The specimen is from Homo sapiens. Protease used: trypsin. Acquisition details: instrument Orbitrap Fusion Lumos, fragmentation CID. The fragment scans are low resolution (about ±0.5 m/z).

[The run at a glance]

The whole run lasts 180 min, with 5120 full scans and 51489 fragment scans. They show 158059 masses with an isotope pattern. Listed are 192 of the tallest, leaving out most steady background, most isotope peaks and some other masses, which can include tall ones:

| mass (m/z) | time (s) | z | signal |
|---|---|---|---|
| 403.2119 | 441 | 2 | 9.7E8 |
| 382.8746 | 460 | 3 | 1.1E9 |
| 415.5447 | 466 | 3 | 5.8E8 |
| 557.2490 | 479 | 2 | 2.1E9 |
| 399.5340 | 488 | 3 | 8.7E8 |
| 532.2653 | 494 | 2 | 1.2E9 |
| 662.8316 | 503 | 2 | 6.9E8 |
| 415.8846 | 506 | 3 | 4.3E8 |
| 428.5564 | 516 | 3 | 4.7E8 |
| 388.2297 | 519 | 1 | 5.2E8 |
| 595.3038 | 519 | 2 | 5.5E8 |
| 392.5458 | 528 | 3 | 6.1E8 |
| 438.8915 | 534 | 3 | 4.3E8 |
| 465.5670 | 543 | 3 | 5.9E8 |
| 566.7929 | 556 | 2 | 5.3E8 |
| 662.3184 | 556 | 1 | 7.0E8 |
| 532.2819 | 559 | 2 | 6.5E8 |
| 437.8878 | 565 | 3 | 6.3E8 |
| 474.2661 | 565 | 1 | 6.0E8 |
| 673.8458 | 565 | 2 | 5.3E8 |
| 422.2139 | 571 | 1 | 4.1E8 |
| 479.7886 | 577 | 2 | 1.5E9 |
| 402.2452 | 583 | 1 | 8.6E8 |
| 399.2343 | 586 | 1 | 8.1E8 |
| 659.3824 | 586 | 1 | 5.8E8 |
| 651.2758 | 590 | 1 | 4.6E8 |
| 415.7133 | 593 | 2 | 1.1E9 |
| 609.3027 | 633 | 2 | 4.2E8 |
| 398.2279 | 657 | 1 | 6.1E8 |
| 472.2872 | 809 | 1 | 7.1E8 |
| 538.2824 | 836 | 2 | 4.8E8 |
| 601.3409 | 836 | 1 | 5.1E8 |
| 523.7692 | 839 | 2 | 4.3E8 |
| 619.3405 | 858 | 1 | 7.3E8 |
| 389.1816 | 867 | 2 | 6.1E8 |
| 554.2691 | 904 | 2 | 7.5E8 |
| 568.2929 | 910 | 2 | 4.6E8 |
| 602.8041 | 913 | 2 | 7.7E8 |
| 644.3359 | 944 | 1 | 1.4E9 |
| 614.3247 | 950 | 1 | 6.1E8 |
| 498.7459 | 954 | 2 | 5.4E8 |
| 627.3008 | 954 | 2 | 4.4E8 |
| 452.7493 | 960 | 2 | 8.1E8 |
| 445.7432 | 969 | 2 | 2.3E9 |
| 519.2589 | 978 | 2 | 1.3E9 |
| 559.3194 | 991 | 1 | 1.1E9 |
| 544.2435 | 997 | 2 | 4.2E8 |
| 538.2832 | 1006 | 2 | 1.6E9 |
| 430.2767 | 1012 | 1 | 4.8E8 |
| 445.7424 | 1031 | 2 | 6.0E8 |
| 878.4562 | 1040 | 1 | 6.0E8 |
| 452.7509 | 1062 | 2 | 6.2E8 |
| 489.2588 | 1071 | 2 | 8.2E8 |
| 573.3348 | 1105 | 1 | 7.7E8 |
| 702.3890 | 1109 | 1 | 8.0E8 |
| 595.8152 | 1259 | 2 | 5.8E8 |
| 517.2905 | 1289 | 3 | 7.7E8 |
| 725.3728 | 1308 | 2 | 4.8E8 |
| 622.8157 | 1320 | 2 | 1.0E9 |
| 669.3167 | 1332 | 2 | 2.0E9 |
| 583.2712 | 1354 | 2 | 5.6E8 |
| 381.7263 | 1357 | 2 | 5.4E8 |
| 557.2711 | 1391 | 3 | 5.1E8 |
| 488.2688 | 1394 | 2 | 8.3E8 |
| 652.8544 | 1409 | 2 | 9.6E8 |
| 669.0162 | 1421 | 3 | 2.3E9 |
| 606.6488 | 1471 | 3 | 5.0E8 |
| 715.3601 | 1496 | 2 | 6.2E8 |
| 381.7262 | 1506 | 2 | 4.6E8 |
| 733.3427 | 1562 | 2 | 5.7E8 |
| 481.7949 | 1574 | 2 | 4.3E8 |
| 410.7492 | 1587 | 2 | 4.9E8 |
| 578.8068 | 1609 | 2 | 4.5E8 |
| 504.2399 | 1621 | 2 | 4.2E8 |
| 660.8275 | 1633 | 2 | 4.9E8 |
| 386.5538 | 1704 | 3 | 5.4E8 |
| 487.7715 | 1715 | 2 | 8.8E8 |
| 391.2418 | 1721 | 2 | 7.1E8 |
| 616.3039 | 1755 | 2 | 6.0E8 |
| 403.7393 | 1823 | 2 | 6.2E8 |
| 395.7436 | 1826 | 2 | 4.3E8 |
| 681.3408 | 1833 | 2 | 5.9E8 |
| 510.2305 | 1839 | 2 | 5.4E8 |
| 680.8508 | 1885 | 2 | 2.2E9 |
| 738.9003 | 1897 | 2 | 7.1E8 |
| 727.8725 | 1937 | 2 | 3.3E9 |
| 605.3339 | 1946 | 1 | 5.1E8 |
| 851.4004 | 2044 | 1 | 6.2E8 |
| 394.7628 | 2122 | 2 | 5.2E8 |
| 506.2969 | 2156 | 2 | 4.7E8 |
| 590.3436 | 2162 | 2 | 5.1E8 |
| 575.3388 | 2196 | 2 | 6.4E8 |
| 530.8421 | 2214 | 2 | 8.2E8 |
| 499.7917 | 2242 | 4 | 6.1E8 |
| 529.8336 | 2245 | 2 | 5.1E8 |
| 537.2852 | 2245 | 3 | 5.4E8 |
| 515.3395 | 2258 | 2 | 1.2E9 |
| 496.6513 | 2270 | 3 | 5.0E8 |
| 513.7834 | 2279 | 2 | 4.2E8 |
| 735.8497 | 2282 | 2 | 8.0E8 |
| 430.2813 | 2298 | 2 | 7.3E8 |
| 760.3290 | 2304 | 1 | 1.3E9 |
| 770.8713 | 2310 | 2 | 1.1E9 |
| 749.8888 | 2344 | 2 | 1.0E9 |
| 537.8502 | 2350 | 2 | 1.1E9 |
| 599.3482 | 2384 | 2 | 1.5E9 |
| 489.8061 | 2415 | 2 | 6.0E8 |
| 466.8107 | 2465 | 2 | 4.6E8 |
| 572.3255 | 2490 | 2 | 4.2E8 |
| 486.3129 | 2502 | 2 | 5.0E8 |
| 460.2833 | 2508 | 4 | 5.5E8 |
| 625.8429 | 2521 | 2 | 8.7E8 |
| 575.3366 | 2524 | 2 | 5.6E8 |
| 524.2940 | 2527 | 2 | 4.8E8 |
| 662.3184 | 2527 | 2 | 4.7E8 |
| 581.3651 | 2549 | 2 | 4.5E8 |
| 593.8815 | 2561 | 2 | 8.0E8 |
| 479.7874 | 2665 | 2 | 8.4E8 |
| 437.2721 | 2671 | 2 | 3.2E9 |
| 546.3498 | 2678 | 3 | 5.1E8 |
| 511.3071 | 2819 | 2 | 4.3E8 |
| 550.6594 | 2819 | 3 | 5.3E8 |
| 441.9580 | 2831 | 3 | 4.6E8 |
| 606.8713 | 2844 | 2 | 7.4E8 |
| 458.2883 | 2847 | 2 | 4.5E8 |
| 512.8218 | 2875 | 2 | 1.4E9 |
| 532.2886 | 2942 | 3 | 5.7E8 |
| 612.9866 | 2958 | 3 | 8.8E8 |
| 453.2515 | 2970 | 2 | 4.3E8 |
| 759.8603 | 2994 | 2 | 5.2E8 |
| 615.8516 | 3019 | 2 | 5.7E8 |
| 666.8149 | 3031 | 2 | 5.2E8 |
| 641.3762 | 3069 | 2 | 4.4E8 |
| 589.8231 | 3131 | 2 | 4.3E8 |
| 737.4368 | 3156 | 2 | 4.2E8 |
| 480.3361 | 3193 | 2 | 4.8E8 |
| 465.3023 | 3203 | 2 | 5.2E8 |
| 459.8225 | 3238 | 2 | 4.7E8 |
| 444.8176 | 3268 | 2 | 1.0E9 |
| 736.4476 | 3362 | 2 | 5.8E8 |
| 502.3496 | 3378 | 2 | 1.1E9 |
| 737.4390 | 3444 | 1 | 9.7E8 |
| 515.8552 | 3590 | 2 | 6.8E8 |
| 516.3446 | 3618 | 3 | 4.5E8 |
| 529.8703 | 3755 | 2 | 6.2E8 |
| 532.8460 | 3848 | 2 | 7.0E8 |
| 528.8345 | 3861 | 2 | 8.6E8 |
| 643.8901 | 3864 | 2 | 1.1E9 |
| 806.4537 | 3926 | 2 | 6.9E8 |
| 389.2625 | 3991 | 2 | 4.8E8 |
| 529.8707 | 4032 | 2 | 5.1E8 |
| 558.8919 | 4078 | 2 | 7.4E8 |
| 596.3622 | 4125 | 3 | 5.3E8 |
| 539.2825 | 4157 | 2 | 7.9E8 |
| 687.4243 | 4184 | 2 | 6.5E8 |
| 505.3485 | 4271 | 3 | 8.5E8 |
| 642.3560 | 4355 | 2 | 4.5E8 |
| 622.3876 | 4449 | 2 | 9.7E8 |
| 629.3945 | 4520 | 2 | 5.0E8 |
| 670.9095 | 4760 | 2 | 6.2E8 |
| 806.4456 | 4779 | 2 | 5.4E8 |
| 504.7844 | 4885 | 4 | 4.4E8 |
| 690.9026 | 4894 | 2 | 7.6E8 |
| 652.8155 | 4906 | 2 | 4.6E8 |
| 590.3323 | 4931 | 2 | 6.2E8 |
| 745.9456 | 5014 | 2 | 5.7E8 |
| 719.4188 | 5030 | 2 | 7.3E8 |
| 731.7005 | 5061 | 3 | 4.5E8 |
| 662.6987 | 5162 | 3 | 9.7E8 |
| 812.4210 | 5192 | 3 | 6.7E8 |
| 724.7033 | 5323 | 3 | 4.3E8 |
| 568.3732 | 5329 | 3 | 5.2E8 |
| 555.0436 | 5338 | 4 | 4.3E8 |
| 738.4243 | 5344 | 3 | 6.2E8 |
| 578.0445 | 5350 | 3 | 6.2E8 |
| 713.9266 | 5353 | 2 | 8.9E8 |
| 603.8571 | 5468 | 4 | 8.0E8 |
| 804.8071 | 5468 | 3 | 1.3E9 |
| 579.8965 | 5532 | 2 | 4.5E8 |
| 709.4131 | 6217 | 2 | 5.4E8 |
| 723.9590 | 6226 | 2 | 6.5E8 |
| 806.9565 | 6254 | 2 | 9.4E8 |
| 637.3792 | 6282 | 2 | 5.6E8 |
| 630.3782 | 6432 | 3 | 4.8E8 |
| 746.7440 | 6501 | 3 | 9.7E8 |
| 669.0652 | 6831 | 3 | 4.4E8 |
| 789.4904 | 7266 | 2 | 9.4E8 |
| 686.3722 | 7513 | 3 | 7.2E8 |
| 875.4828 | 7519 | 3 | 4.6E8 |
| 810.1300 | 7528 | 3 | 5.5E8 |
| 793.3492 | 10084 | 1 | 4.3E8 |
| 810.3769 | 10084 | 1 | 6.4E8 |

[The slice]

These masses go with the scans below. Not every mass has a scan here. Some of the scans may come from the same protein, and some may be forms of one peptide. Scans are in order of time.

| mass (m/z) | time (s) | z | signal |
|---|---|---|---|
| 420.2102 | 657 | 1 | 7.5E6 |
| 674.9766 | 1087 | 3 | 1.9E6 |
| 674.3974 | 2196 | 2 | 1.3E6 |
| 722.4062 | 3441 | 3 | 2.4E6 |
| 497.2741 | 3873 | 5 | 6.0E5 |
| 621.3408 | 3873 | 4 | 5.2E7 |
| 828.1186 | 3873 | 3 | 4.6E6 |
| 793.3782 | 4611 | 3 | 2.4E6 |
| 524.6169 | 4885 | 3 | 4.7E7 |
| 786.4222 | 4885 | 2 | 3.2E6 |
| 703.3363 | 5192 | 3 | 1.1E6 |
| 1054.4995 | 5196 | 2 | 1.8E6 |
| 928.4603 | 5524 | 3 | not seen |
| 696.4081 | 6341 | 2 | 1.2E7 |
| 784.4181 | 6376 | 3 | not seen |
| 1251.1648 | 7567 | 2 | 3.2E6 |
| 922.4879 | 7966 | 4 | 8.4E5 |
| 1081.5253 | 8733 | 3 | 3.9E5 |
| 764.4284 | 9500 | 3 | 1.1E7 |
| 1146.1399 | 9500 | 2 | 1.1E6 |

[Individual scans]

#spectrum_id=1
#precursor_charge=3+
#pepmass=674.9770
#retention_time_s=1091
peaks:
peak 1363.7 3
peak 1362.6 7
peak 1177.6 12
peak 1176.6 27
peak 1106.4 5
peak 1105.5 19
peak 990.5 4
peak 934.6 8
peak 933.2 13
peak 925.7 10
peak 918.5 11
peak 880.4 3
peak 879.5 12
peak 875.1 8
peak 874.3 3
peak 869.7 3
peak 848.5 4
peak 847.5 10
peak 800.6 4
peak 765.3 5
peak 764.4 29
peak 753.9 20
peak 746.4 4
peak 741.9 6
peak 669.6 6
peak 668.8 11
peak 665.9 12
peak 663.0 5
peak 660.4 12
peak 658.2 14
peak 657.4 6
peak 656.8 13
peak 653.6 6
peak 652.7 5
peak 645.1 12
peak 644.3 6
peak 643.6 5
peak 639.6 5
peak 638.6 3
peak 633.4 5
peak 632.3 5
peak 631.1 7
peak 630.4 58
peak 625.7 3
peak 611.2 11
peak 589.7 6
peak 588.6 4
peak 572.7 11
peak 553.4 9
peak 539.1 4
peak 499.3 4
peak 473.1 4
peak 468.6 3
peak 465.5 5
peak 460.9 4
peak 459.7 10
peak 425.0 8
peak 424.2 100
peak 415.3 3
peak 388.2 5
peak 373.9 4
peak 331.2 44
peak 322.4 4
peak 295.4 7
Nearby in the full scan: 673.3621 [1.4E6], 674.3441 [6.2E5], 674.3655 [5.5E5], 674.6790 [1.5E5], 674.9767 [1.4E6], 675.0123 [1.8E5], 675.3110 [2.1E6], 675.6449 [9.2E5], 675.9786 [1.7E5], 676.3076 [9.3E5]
Rank 1: [+229.1629]-RC[+57.0215]DADAPEDQC[+57.0215]TVTR - fairly confident, 90%
Assigned peaks: 331.2 -> b_3^2+, 424.2 -> b_5^2+, 459.7 -> b_6^2+, 499.3 -> b_7-H2O^2+, 553.4 -> y_9^2+, 572.7 -> b_8^2+, 630.4 -> b_9^2+, 746.4 -> y_6-H2O, 764.4 -> y_6, 847.5 -> b_5, 848.5 -> b_5 isotope, 879.5 -> y_7, 880.4 -> y_7 isotope, 918.5 -> b_6, 990.5 -> y_8-H2O, 1105.5 -> y_9, 1106.4 -> y_9 isotope, 1176.6 -> y_10, 1177.6 -> y_10 isotope, 1362.6 -> y_12, 1363.7 -> y_12 isotope

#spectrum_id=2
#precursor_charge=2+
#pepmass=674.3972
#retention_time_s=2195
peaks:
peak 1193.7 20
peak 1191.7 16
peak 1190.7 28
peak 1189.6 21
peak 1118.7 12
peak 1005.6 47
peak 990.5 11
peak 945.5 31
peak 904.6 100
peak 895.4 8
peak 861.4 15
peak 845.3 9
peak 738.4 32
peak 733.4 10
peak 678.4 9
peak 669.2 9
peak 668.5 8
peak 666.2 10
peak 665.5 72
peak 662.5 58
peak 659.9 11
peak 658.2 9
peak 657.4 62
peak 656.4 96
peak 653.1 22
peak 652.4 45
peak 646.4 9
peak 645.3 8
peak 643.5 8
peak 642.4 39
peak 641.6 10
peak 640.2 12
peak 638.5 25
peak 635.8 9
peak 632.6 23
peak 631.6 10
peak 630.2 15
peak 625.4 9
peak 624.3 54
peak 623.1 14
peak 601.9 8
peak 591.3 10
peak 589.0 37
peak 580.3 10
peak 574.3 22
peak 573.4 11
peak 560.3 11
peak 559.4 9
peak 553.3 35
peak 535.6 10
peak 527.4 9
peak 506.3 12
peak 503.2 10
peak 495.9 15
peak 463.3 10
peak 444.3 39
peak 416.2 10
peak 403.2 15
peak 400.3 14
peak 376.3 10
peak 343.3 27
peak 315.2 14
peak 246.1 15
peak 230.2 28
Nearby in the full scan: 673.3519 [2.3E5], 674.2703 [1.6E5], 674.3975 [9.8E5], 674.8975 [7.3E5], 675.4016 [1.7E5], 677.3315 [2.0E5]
Rank 1: [+229.1629]-LTPESQSK[+229.1629] - confident, 99%
Assigned peaks: 315.2 -> a_1, 343.3 -> b_1, 376.3 -> y_1, 416.2 -> a_2, 444.3 -> b_2, 463.3 -> y_2, 573.4 -> y_3-H2O, 574.3 -> y_3-NH3, 591.3 -> y_3, 652.4 -> b_4-H2O, 665.5 -> precursor-H2O^2+, 678.4 -> y_4, 904.6 -> y_6, 1005.6 -> y_7

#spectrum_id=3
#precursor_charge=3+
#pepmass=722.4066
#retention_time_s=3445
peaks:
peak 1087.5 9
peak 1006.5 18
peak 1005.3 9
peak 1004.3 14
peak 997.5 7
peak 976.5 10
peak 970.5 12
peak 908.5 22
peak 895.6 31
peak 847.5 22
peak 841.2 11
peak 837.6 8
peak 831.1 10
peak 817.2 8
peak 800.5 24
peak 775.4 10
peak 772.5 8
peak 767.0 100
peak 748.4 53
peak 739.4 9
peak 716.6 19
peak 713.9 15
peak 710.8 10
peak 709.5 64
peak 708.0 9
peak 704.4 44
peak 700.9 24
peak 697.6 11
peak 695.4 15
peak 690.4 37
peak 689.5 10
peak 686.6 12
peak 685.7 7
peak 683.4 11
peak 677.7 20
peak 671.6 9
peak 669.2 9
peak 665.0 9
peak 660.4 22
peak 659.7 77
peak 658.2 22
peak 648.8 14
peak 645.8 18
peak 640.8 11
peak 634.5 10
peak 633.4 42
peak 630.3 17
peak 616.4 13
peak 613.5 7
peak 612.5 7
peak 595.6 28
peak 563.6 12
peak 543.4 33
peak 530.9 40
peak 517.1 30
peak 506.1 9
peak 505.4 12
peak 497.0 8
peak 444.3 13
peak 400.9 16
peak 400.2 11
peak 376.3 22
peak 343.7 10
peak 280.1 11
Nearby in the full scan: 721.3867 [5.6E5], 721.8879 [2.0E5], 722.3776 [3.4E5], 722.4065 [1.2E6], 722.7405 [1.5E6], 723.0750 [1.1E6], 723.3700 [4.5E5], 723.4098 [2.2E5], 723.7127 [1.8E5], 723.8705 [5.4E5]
Rank 1: [+229.1629]-K[+229.1629]VNPYEEVDQEK[+229.1629] - confident, 99%
Assigned peaks: 376.3 -> y_1, 400.9 -> b_3^2+, 505.4 -> y_2, 530.9 -> b_5^2+, 595.6 -> b_6^2+, 616.4 -> y_3-NH3, 633.4 -> y_3, 634.5 -> y_3 isotope, 659.7 -> b_7^2+, 683.4 -> y_9^2+, 686.6 -> b_2, 709.5 -> b_8^2+, 716.6 -> precursor-H2O^3+, 748.4 -> y_4, 767.0 -> b_9^2+, 772.5 -> a_3, 800.5 -> b_3, 831.1 -> b_10^2+, 847.5 -> y_5, 895.6 -> b_11^2+, 976.5 -> y_6

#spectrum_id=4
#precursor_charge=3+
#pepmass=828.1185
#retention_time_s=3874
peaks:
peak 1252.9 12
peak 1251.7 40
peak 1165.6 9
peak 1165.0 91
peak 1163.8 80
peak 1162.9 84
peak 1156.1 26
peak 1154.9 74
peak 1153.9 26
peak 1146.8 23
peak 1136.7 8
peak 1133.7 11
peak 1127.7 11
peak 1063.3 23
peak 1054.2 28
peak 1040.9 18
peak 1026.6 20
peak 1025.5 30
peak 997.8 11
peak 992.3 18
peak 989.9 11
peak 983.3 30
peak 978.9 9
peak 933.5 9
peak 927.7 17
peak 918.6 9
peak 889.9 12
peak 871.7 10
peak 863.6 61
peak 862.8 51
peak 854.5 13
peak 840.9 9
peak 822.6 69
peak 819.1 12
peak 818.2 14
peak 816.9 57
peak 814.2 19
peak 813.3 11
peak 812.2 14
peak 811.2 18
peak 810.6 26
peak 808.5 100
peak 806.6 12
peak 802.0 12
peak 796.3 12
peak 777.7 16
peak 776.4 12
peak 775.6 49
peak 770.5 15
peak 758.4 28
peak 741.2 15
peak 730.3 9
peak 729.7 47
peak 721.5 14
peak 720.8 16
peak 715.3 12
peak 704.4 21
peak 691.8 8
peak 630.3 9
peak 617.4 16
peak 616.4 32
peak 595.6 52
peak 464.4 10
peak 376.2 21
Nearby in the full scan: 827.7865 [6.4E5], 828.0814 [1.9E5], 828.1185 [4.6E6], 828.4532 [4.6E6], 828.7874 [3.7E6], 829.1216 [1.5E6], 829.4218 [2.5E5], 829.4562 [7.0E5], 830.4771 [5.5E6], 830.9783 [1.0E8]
Rank 1: [+229.1629]-NREELGFRPEYSASQLK[+229.1629] - confident, 99%
Assigned peaks: 376.2 -> y_1, 616.4 -> b_8^2+, 704.4 -> y_4 or y_10^2+, 729.7 -> b_10^2+, 758.4 -> b_4, 775.6 -> y_5, 776.4 -> y_5 isotope, 806.6 -> y_12^2+, 811.2 -> b_11^2+, 862.8 -> y_13^2+ or y_6, 871.7 -> b_5, 889.9 -> b_13^2+, 927.7 -> y_14^2+, 933.5 -> b_14^2+, 992.3 -> y_15^2+, 997.8 -> b_15^2+, 1025.5 -> y_7, 1026.6 -> y_7 isotope, 1054.2 -> b_16^2+, 1154.9 -> y_8, 1251.7 -> y_9, 1252.9 -> y_9 isotope

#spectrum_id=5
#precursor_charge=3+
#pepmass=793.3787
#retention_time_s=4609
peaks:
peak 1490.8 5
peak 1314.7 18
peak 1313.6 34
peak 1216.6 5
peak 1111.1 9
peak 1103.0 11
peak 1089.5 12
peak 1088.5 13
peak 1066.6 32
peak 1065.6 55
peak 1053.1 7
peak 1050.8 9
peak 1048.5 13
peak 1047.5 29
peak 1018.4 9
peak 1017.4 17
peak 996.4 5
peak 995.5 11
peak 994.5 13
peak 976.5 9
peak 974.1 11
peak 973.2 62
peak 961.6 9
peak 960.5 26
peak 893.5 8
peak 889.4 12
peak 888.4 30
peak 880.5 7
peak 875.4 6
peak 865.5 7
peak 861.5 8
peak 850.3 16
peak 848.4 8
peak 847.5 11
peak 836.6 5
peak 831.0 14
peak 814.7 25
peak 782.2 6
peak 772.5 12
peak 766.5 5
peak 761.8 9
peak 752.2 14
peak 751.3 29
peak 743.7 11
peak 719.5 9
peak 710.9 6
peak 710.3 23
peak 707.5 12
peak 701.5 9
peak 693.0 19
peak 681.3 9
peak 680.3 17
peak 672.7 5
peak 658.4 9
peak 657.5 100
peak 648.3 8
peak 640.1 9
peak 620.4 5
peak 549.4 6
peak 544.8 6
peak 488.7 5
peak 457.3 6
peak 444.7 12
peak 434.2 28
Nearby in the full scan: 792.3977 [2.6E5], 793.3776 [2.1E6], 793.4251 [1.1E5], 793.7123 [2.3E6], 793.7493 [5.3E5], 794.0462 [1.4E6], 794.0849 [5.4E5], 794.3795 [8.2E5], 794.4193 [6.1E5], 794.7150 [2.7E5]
Rank 1: [+229.1629]-QVYSWTAPQAEHAMDC[+57.0215]VR - confident, 99%
Assigned peaks: 434.2 -> y_3, 444.7 -> y_7^2+, 457.3 -> b_2, 544.8 -> y_9^2+, 549.4 -> y_4, 620.4 -> b_3, 648.3 -> y_11-H2O^2+, 657.5 -> y_11^2+, 680.3 -> y_5, 693.0 -> y_12^2+, 707.5 -> b_4, 743.7 -> y_13^2+, 751.3 -> y_6, 752.2 -> y_6 isotope, 814.7 -> b_12^2+, 836.6 -> y_14^2+, 850.3 -> b_13^2+, 865.5 -> a_5, 875.4 -> b_5-H2O, 888.4 -> y_7, 889.4 -> y_7 isotope, 893.5 -> b_5, 973.2 -> b_15^2+, 976.5 -> b_6-H2O, 994.5 -> b_6, 1017.4 -> y_8, 1018.4 -> y_8 isotope, 1047.5 -> b_7-H2O, 1053.1 -> b_16^2+, 1065.6 -> b_7, 1066.6 -> b_7 isotope, 1088.5 -> y_9, 1216.6 -> y_10, 1313.6 -> y_11, 1314.7 -> y_11 isotope, 1490.8 -> b_11

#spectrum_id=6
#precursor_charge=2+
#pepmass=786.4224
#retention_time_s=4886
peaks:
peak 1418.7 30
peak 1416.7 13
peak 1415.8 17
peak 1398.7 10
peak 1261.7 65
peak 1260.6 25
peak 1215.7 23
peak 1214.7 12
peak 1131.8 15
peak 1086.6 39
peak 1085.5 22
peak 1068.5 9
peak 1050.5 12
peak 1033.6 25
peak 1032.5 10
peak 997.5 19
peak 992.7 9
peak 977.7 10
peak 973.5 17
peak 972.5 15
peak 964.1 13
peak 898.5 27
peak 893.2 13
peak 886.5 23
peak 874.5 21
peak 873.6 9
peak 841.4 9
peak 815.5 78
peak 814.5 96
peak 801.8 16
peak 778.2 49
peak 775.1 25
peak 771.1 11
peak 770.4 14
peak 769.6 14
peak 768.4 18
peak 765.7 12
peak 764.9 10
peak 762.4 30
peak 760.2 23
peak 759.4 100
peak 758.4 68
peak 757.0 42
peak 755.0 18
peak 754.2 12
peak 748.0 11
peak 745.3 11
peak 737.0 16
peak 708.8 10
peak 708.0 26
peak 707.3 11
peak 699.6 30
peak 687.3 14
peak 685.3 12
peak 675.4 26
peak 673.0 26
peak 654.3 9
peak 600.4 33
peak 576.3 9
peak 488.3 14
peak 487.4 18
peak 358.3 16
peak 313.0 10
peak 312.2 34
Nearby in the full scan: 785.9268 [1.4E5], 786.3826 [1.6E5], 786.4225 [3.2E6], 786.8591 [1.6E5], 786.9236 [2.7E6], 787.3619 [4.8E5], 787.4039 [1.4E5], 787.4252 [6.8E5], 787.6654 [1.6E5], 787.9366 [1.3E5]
Rank 1: [+229.1629]-QELVDAFVEHR - confident, 99%
Assigned peaks: 312.2 -> y_2, 358.3 -> b_1, 487.4 -> b_2, 600.4 -> b_3, 687.3 -> y_5, 699.6 -> b_10^2+ or b_4, 758.4 -> y_6, 814.5 -> b_5, 873.6 -> y_7, 972.5 -> y_8, 1032.5 -> b_7, 1085.5 -> y_9, 1214.7 -> y_10, 1260.6 -> b_9

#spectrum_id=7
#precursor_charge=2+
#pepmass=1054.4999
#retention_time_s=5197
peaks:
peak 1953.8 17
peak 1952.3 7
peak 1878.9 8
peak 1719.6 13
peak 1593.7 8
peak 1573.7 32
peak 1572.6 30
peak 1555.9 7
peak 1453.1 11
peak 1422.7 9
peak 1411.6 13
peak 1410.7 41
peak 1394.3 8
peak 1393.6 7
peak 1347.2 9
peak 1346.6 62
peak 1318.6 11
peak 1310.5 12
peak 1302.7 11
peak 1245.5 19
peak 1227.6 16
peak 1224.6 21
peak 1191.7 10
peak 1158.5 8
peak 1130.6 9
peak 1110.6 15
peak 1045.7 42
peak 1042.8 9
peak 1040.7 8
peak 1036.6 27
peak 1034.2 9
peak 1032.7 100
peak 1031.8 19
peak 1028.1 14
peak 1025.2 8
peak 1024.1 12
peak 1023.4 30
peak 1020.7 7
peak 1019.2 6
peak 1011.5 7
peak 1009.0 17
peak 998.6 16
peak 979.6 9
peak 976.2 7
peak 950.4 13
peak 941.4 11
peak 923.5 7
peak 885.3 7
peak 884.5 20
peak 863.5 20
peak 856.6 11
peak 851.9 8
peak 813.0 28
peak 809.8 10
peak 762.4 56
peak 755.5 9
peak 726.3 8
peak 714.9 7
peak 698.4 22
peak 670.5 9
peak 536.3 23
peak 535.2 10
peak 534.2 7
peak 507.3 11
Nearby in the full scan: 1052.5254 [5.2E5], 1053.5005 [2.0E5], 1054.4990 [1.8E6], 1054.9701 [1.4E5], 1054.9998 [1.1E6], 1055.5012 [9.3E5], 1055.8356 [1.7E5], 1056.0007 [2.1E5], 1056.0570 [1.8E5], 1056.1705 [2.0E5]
Rank 1: [+229.1629]-TGFYGENC[+57.0215]STPEFLTR - confident, 99%
Assigned peaks: 507.3 -> a_3, 535.2 -> b_3, 536.3 -> y_4, 698.4 -> b_4, 755.5 -> b_5, 762.4 -> y_6, 851.9 -> y_14-H2O^2+, 863.5 -> y_7, 884.5 -> b_6, 950.4 -> y_8, 998.6 -> b_7, 1045.7 -> precursor-H2O^2+, 1110.6 -> y_9, 1130.6 -> a_8, 1158.5 -> b_8, 1224.6 -> y_10, 1227.6 -> b_9-H2O, 1245.5 -> b_9, 1346.6 -> b_10, 1393.6 -> y_12-NH3, 1410.7 -> y_12, 1411.6 -> y_12 isotope, 1572.6 -> b_12, 1573.7 -> y_13

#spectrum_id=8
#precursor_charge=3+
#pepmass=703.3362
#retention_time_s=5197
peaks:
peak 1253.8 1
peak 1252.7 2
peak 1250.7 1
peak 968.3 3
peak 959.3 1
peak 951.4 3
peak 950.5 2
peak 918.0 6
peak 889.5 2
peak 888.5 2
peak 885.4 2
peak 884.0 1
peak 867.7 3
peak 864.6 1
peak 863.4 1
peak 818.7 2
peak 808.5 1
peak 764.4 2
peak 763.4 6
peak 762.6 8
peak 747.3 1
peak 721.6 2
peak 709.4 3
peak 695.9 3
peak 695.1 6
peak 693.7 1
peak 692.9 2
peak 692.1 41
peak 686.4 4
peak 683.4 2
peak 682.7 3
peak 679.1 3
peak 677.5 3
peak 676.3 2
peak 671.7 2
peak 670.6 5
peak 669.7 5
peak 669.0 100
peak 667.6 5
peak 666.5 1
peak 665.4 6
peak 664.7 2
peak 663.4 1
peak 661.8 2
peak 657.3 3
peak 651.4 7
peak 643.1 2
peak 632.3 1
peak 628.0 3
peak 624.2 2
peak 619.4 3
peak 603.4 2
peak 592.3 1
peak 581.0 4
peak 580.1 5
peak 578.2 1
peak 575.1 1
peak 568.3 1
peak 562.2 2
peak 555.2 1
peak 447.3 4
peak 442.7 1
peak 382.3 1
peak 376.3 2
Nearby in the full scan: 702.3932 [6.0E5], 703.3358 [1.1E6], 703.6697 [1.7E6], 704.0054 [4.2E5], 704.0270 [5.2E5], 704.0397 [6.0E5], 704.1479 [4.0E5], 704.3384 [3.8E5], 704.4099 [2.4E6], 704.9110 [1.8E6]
Rank 1: [+229.1629]-TGFYGENC[+57.0215]STPEFLTR - fairly confident, 90%
Assigned peaks: 665.4 -> y_5, 666.5 -> y_5 isotope, 677.5 -> y_11^2+, 762.6 -> y_6, 950.5 -> y_8

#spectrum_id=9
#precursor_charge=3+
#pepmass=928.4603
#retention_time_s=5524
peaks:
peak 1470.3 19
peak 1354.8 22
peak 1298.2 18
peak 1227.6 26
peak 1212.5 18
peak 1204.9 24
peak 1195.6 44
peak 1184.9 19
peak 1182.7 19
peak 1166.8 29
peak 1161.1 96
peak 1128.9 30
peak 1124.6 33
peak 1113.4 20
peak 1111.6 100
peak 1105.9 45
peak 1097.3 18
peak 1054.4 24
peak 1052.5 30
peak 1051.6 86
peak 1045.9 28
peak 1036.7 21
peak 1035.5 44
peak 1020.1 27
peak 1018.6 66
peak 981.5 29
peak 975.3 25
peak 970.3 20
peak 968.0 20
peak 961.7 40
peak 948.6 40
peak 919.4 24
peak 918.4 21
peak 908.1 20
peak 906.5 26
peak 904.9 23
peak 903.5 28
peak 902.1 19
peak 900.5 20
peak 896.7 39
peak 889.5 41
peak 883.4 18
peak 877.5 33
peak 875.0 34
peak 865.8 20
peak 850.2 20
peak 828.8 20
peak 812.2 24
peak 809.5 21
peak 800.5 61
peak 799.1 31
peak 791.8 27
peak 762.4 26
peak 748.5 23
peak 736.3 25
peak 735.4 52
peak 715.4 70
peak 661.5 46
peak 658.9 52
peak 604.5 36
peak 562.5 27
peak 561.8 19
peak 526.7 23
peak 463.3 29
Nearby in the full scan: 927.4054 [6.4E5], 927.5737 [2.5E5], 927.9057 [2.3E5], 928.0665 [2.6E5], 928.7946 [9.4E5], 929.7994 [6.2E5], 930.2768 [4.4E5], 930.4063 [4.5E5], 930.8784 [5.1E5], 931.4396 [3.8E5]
Rank 1: [+229.1629]-ETHFDTQNNISTMSAEWVSK[+229.1629] - confident, 99%
Assigned peaks: 463.3 -> y_2, 562.5 -> y_3, 658.9 -> b_9^2+, 715.4 -> b_10^2+, 748.5 -> y_4, 791.8 -> y_12^2+, 800.5 -> b_12-H2O^2+, 809.5 -> b_12^2+, 875.0 -> b_13^2+, 877.5 -> y_5, 903.5 -> y_14-H2O^2+, 918.4 -> b_14^2+, 948.6 -> y_6, 1018.6 -> b_16^2+, 1035.5 -> y_7, 1111.6 -> b_17^2+, 1161.1 -> b_18^2+, 1166.8 -> y_8, 1195.6 -> b_19-H2O^2+, 1204.9 -> b_19^2+ or y_19-NH3^2+, 1354.8 -> y_10

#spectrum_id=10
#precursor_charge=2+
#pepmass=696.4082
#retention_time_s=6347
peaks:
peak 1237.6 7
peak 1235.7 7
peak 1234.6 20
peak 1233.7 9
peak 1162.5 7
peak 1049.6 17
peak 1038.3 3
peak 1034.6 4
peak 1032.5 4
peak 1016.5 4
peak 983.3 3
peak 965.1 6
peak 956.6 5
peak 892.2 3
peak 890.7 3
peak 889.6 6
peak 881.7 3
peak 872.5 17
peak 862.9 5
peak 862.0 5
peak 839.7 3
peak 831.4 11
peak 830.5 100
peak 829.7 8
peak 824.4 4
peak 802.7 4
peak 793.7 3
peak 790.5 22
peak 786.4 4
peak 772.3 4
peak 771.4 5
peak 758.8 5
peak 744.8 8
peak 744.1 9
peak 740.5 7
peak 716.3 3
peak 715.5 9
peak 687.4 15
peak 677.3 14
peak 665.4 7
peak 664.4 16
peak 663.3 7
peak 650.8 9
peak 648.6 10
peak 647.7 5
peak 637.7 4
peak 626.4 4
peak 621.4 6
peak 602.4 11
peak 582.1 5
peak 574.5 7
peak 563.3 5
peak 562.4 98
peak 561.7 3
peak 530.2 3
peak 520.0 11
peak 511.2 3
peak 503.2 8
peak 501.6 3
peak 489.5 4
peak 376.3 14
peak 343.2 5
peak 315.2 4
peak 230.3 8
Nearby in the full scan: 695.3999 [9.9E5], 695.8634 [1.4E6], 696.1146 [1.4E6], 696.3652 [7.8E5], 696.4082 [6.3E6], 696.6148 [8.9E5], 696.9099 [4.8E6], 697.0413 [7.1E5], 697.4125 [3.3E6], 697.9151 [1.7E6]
Rank 1: [+229.1629]-LC[+57.0215]VIDWK[+229.1629] - confident, 99%
Assigned peaks: 315.2 -> a_1, 343.2 -> b_1, 376.3 -> y_1, 503.2 -> b_2, 562.4 -> y_2, 563.3 -> y_2 isotope, 574.5 -> a_3, 602.4 -> b_3, 677.3 -> y_3, 687.4 -> precursor-H2O^2+, 715.5 -> b_4, 716.3 -> b_4 isotope, 790.5 -> y_4, 830.5 -> b_5, 831.4 -> b_5 isotope, 872.5 -> y_5-NH3, 889.6 -> y_5, 890.7 -> y_5 isotope, 1016.5 -> b_6, 1032.5 -> y_6-NH3, 1049.6 -> y_6

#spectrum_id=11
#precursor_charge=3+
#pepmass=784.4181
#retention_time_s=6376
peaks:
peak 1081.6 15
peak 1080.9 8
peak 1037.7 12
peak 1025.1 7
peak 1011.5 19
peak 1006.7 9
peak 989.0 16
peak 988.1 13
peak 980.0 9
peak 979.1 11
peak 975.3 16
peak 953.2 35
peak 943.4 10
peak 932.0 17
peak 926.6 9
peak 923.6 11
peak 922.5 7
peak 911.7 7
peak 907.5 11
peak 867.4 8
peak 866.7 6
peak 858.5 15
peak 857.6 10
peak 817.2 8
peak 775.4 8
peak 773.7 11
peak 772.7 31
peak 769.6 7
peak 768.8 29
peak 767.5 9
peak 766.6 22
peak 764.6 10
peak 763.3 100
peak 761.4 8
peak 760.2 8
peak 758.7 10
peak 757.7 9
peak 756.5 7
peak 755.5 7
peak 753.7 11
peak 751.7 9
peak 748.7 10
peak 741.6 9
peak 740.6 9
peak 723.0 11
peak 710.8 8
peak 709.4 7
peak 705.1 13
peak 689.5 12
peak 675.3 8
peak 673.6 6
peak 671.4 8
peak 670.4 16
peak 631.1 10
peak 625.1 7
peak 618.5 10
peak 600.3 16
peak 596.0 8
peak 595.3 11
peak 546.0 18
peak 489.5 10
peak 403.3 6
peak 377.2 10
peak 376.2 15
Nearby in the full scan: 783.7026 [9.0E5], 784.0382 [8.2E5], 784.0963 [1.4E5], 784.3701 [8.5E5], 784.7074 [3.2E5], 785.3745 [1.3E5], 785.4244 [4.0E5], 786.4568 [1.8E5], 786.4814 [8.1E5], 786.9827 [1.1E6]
Rank 1: [+229.1629]-QELPPIVQNC[+57.0215]C[+57.0215]LPAVVER - fairly confident, 90%
Assigned peaks: 403.3 -> y_3, 600.3 -> b_3, 625.1 -> b_9^2+, 670.4 -> y_6, 671.4 -> y_6 isotope, 673.6 -> y_11^2+, 705.1 -> b_10^2+, 723.0 -> y_12^2+, 867.4 -> y_15-H2O^2+, 907.5 -> b_6, 943.4 -> y_8, 975.3 -> b_15^2+, 1006.7 -> b_7

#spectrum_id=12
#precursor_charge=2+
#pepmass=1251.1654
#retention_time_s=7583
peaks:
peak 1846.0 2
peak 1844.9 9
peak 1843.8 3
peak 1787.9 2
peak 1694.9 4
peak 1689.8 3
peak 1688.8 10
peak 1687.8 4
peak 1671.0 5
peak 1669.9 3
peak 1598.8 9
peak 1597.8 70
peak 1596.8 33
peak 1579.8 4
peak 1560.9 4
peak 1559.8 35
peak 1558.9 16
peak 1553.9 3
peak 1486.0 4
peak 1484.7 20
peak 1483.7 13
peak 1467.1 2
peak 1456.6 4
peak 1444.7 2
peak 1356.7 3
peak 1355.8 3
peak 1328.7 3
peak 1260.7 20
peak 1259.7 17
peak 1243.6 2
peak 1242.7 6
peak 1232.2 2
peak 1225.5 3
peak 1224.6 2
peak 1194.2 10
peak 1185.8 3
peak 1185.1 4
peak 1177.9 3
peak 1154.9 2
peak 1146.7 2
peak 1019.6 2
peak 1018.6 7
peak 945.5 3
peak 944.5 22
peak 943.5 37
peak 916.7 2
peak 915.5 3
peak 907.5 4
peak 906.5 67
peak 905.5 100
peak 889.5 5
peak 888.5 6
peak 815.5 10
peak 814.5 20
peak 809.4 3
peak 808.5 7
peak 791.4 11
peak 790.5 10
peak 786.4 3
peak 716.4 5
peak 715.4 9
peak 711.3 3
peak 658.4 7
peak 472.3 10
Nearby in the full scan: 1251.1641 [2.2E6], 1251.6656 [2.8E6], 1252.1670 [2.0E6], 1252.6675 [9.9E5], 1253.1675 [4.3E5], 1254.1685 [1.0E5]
Rank 1: [+229.1629]-EIWGVEPSDLQIPPPNIPRD - confident, 99%
Assigned peaks: 472.3 -> b_2, 658.4 -> b_3, 711.3 -> y_6, 715.4 -> b_4, 716.4 -> b_4 isotope, 786.4 -> a_5, 790.5 -> y_7-H2O, 791.4 -> y_7-NH3, 808.5 -> y_7, 809.4 -> y_7 isotope, 814.5 -> b_5, 815.5 -> b_5 isotope, 888.5 -> y_8-NH3, 905.5 -> y_8, 906.5 -> y_8 isotope, 915.5 -> a_6, 943.5 -> b_6, 944.5 -> b_6 isotope, 1018.6 -> y_9, 1019.6 -> y_9 isotope, 1146.7 -> y_10, 1224.6 -> b_9-H2O, 1259.7 -> y_11, 1355.8 -> b_10, 1444.7 -> y_13-NH3, 1483.7 -> b_11, 1558.9 -> y_14, 1579.8 -> b_12-NH3, 1596.8 -> b_12, 1669.9 -> y_15-H2O, 1687.8 -> y_15, 1843.8 -> y_17

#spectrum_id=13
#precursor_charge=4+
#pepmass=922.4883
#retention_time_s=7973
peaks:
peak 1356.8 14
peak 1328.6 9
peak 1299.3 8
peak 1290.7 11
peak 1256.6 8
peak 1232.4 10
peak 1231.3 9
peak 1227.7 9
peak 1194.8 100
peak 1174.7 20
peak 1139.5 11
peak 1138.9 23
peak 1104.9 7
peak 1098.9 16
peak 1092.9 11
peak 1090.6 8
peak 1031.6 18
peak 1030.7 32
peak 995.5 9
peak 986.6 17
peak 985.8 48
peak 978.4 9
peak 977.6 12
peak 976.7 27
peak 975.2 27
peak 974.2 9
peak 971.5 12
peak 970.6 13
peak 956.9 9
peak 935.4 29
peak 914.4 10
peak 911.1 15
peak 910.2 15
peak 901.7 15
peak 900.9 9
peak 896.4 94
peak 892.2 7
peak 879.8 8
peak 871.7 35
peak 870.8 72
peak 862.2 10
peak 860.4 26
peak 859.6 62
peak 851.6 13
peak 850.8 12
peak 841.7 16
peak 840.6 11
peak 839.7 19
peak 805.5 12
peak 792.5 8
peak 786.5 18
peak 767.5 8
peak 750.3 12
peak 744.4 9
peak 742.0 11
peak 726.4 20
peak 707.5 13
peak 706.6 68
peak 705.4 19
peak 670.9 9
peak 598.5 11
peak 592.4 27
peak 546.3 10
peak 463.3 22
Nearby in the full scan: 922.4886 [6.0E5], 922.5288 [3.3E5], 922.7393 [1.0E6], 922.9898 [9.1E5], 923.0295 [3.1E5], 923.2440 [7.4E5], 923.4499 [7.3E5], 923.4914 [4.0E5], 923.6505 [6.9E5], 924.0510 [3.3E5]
Rank 1: [+229.1629]-LAALQLMQQNASQLETPSSLENGGPSSLESK[+229.1629] - confident, 99%
Assigned peaks: 463.3 -> y_2, 592.4 -> y_3, 598.5 -> b_4, 705.4 -> y_4, 706.6 -> b_11^2+, 726.4 -> b_5, 767.5 -> y_13^2+, 792.5 -> y_5, 839.7 -> b_6, 840.6 -> b_6 isotope, 859.6 -> y_15^2+, 870.8 -> b_14^2+, 910.2 -> y_16^2+, 935.4 -> b_15^2+, 970.6 -> b_7, 976.7 -> y_7 or b_16-H2O^2+, 985.8 -> b_16^2+, 1090.6 -> y_9, 1098.9 -> b_8, 1138.9 -> y_20^2+, 1231.3 -> y_22^2+, 1299.3 -> b_22^2+

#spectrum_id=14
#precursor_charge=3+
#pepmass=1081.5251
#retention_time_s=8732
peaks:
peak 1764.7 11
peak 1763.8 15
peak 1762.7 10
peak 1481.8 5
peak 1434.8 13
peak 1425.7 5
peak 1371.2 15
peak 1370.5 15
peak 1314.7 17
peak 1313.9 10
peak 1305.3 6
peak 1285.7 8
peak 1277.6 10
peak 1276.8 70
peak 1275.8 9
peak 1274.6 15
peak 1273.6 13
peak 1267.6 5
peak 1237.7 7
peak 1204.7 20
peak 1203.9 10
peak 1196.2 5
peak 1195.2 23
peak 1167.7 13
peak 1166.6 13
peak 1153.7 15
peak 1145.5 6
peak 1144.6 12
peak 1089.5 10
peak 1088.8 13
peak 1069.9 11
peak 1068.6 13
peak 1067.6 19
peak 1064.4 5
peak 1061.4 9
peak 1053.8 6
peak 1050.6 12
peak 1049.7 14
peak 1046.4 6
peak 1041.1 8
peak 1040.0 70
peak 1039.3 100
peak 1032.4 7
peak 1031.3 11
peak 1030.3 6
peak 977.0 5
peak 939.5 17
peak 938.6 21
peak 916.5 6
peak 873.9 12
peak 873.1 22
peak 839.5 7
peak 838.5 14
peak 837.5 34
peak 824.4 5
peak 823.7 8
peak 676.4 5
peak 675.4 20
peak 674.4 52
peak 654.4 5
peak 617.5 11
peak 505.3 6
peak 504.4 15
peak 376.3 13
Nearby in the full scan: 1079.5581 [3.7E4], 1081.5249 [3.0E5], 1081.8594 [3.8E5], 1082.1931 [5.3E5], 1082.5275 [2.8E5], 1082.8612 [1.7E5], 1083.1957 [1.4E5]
Rank 1: [+229.1629]-NYFDFDLEC[+57.0215]ETVDQAVETYGLQK[+229.1629] - confident, 99%
Assigned peaks: 376.3 -> y_1, 504.4 -> y_2, 505.3 -> y_2 isotope, 617.5 -> y_3, 654.4 -> b_3, 674.4 -> y_4, 675.4 -> y_4 isotope, 837.5 -> y_5, 838.5 -> y_5 isotope, 873.1 -> b_12-H2O^2+, 916.5 -> b_5, 938.6 -> y_6, 1039.3 -> b_15^2+, 1067.6 -> y_7, 1068.6 -> y_7 isotope, 1088.8 -> b_16^2+, 1144.6 -> b_7, 1145.5 -> b_7 isotope, 1166.6 -> y_8, 1203.9 -> b_18^2+, 1273.6 -> b_8, 1313.9 -> b_20^2+, 1370.5 -> b_21^2+, 1762.7 -> b_12

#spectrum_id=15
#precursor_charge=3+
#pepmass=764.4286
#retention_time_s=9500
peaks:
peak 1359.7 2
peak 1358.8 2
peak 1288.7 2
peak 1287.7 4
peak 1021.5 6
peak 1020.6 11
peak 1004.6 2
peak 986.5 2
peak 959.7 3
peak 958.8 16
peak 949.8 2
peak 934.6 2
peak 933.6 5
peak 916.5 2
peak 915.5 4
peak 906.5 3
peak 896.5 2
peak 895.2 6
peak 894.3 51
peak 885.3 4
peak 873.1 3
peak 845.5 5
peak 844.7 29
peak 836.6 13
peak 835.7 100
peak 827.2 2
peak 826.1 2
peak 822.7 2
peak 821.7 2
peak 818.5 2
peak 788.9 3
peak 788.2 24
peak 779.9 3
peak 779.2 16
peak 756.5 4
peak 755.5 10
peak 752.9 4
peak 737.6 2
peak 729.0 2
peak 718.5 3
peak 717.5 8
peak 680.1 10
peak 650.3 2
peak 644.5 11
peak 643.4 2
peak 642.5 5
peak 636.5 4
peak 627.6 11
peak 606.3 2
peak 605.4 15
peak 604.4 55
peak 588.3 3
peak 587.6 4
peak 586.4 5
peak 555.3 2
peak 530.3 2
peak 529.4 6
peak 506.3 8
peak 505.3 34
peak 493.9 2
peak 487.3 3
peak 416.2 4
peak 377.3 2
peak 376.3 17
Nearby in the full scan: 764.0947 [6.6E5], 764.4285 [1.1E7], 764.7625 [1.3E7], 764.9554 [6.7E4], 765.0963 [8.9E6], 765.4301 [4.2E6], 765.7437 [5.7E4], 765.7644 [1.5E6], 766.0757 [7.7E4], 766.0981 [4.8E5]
Rank 1: [+229.1629]-WLLLC[+47.9847]NPGLADTIVEK[+229.1629] - fairly confident, 90%
Assigned peaks: 376.3 -> y_1, 377.3 -> y_1 isotope, 416.2 -> b_1, 487.3 -> y_2-H2O, 505.3 -> y_2, 506.3 -> y_2 isotope, 529.4 -> b_2, 530.3 -> b_2 isotope, 586.4 -> y_3-H2O, 604.4 -> y_3, 605.4 -> y_3 isotope, 627.6 -> y_10-H2O^2+, 636.5 -> y_10^2+, 642.5 -> b_3, 643.4 -> b_3 isotope, 644.5 -> b_9^2+, 680.1 -> b_10^2+, 717.5 -> y_4, 718.5 -> y_4 isotope, 755.5 -> b_4, 756.5 -> b_4 isotope, 779.2 -> b_12-H2O^2+, 788.2 -> b_12^2+, 818.5 -> y_5, 835.7 -> b_13-H2O^2+, 844.7 -> b_13^2+, 873.1 -> y_14-H2O^2+, 894.3 -> b_14^2+, 906.5 -> b_5, 915.5 -> y_6-H2O, 916.5 -> y_6-H2O isotope, 933.6 -> y_6, 934.6 -> y_6 isotope, 958.8 -> b_15^2+, 1004.6 -> y_7, 1020.6 -> b_6, 1021.5 -> b_6 isotope, 1287.7 -> b_9, 1288.7 -> b_9 isotope, 1358.8 -> b_10, 1359.7 -> b_10 isotope

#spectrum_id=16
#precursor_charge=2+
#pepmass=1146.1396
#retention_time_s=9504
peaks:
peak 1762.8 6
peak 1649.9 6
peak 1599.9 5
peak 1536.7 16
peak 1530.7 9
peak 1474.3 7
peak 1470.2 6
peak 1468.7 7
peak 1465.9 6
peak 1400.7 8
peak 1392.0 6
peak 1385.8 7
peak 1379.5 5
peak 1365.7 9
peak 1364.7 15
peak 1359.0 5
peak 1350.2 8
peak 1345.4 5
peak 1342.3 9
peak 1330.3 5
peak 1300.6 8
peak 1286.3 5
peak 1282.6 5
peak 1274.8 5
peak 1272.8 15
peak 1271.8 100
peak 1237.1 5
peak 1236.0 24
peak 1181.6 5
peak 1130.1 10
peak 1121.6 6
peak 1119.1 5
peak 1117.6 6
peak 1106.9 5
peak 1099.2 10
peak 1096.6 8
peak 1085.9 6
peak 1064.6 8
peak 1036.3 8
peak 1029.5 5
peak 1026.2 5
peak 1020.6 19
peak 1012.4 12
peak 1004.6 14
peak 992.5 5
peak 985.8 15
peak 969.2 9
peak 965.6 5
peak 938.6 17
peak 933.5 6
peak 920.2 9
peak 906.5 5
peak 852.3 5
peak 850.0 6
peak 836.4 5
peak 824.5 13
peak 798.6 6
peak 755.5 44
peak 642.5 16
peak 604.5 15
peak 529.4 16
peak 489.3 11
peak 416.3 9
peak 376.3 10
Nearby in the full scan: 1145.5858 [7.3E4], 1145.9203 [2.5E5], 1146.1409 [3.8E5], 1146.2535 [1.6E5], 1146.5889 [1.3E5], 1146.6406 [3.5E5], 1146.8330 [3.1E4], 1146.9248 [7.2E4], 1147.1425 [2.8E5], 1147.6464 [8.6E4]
The same neutral mass as scan 15, at another charge and at about the same time. The peaks in common include scan 15's b_3, b_4, b_5, b_6, y_1, y_3, y_6 and y_7.
Rank 1: [+229.1629]-WLLLC[+47.9847]NPGLADTIVEK[+229.1629] - fairly confident, 90%
Assigned peaks: 376.3 -> y_1, 416.3 -> b_1, 529.4 -> b_2, 604.5 -> y_3, 642.5 -> b_3, 755.5 -> b_4, 906.5 -> b_5, 933.5 -> y_6, 938.6 -> y_15^2+, 992.5 -> a_6, 1004.6 -> y_7, 1020.6 -> b_6, 1271.8 -> y_10, 1272.8 -> y_10 isotope, 1385.8 -> y_11, 1536.7 -> y_12, 1649.9 -> y_13

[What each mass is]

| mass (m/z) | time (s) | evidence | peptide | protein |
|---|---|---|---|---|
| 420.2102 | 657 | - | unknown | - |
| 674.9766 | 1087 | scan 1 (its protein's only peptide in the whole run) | [+229.1629]-RC[+57.0215]DADAPEDQC[+57.0215]TVTR | LMBRD1 (rests on one peptide) |
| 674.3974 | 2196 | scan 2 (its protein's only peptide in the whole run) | [+229.1629]-LTPESQSK[+229.1629] | SYNJ1 (rests on one peptide) |
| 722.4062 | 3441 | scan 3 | [+229.1629]-K[+229.1629]VNPYEEVDQEK[+229.1629] | MGME1 |
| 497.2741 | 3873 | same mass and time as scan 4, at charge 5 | [+229.1629]-NREELGFRPEYSASQLK[+229.1629] | PARP1 |
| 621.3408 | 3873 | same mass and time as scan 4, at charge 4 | [+229.1629]-NREELGFRPEYSASQLK[+229.1629] | PARP1 |
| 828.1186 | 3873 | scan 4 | [+229.1629]-NREELGFRPEYSASQLK[+229.1629] | PARP1 |
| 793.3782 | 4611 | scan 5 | [+229.1629]-QVYSWTAPQAEHAMDC[+57.0215]VR | CLUH |
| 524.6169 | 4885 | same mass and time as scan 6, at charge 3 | [+229.1629]-QELVDAFVEHR | CLUH |
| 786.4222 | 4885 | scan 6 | [+229.1629]-QELVDAFVEHR | CLUH |
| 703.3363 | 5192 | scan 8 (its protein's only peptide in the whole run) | [+229.1629]-TGFYGENC[+57.0215]STPEFLTR | PTGS2 (rests on one peptide) |
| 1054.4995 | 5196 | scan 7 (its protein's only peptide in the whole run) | [+229.1629]-TGFYGENC[+57.0215]STPEFLTR | PTGS2 (rests on one peptide) |
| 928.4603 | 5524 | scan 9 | [+229.1629]-ETHFDTQNNISTMSAEWVSK[+229.1629] | DHX36 |
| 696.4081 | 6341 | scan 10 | [+229.1629]-LC[+57.0215]VIDWK[+229.1629] | MGME1 |
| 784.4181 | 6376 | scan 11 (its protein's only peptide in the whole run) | [+229.1629]-QELPPIVQNC[+57.0215]C[+57.0215]LPAVVER | GSTCD (rests on one peptide) |
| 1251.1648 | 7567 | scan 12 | [+229.1629]-EIWGVEPSDLQIPPPNIPRD | PYGB |
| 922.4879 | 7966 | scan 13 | [+229.1629]-LAALQLMQQNASQLETPSSLENGGPSSLESK[+229.1629] | CLUH |
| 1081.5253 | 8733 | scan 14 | [+229.1629]-NYFDFDLEC[+57.0215]ETVDQAVETYGLQK[+229.1629] | CLUH |
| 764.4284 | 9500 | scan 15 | [+229.1629]-WLLLC[+47.9847]NPGLADTIVEK[+229.1629] | PYGB |
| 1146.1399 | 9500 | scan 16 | [+229.1629]-WLLLC[+47.9847]NPGLADTIVEK[+229.1629] | PYGB |

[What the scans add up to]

- Scans 3 and 10: 2 peptides of Mitochondrial genome maintenance exonuclease 1 (MGME1, Q9BQP7). These scans cover residues 40-51 and 247-253 of its 344 residues.
- Scans 5, 6, 13 and 14: 4 peptides of Clustered mitochondria protein homolog (CLUH, O75153). These scans cover residues 318-335, 606-616, 623-653 and 904-926 of its 1309 residues.
- Scans 12, 15 and 16: 2 peptides of Glycogen phosphorylase, brain form (PYGB, P11216). These scans cover residues 492-507 and 824-843 of its 843 residues.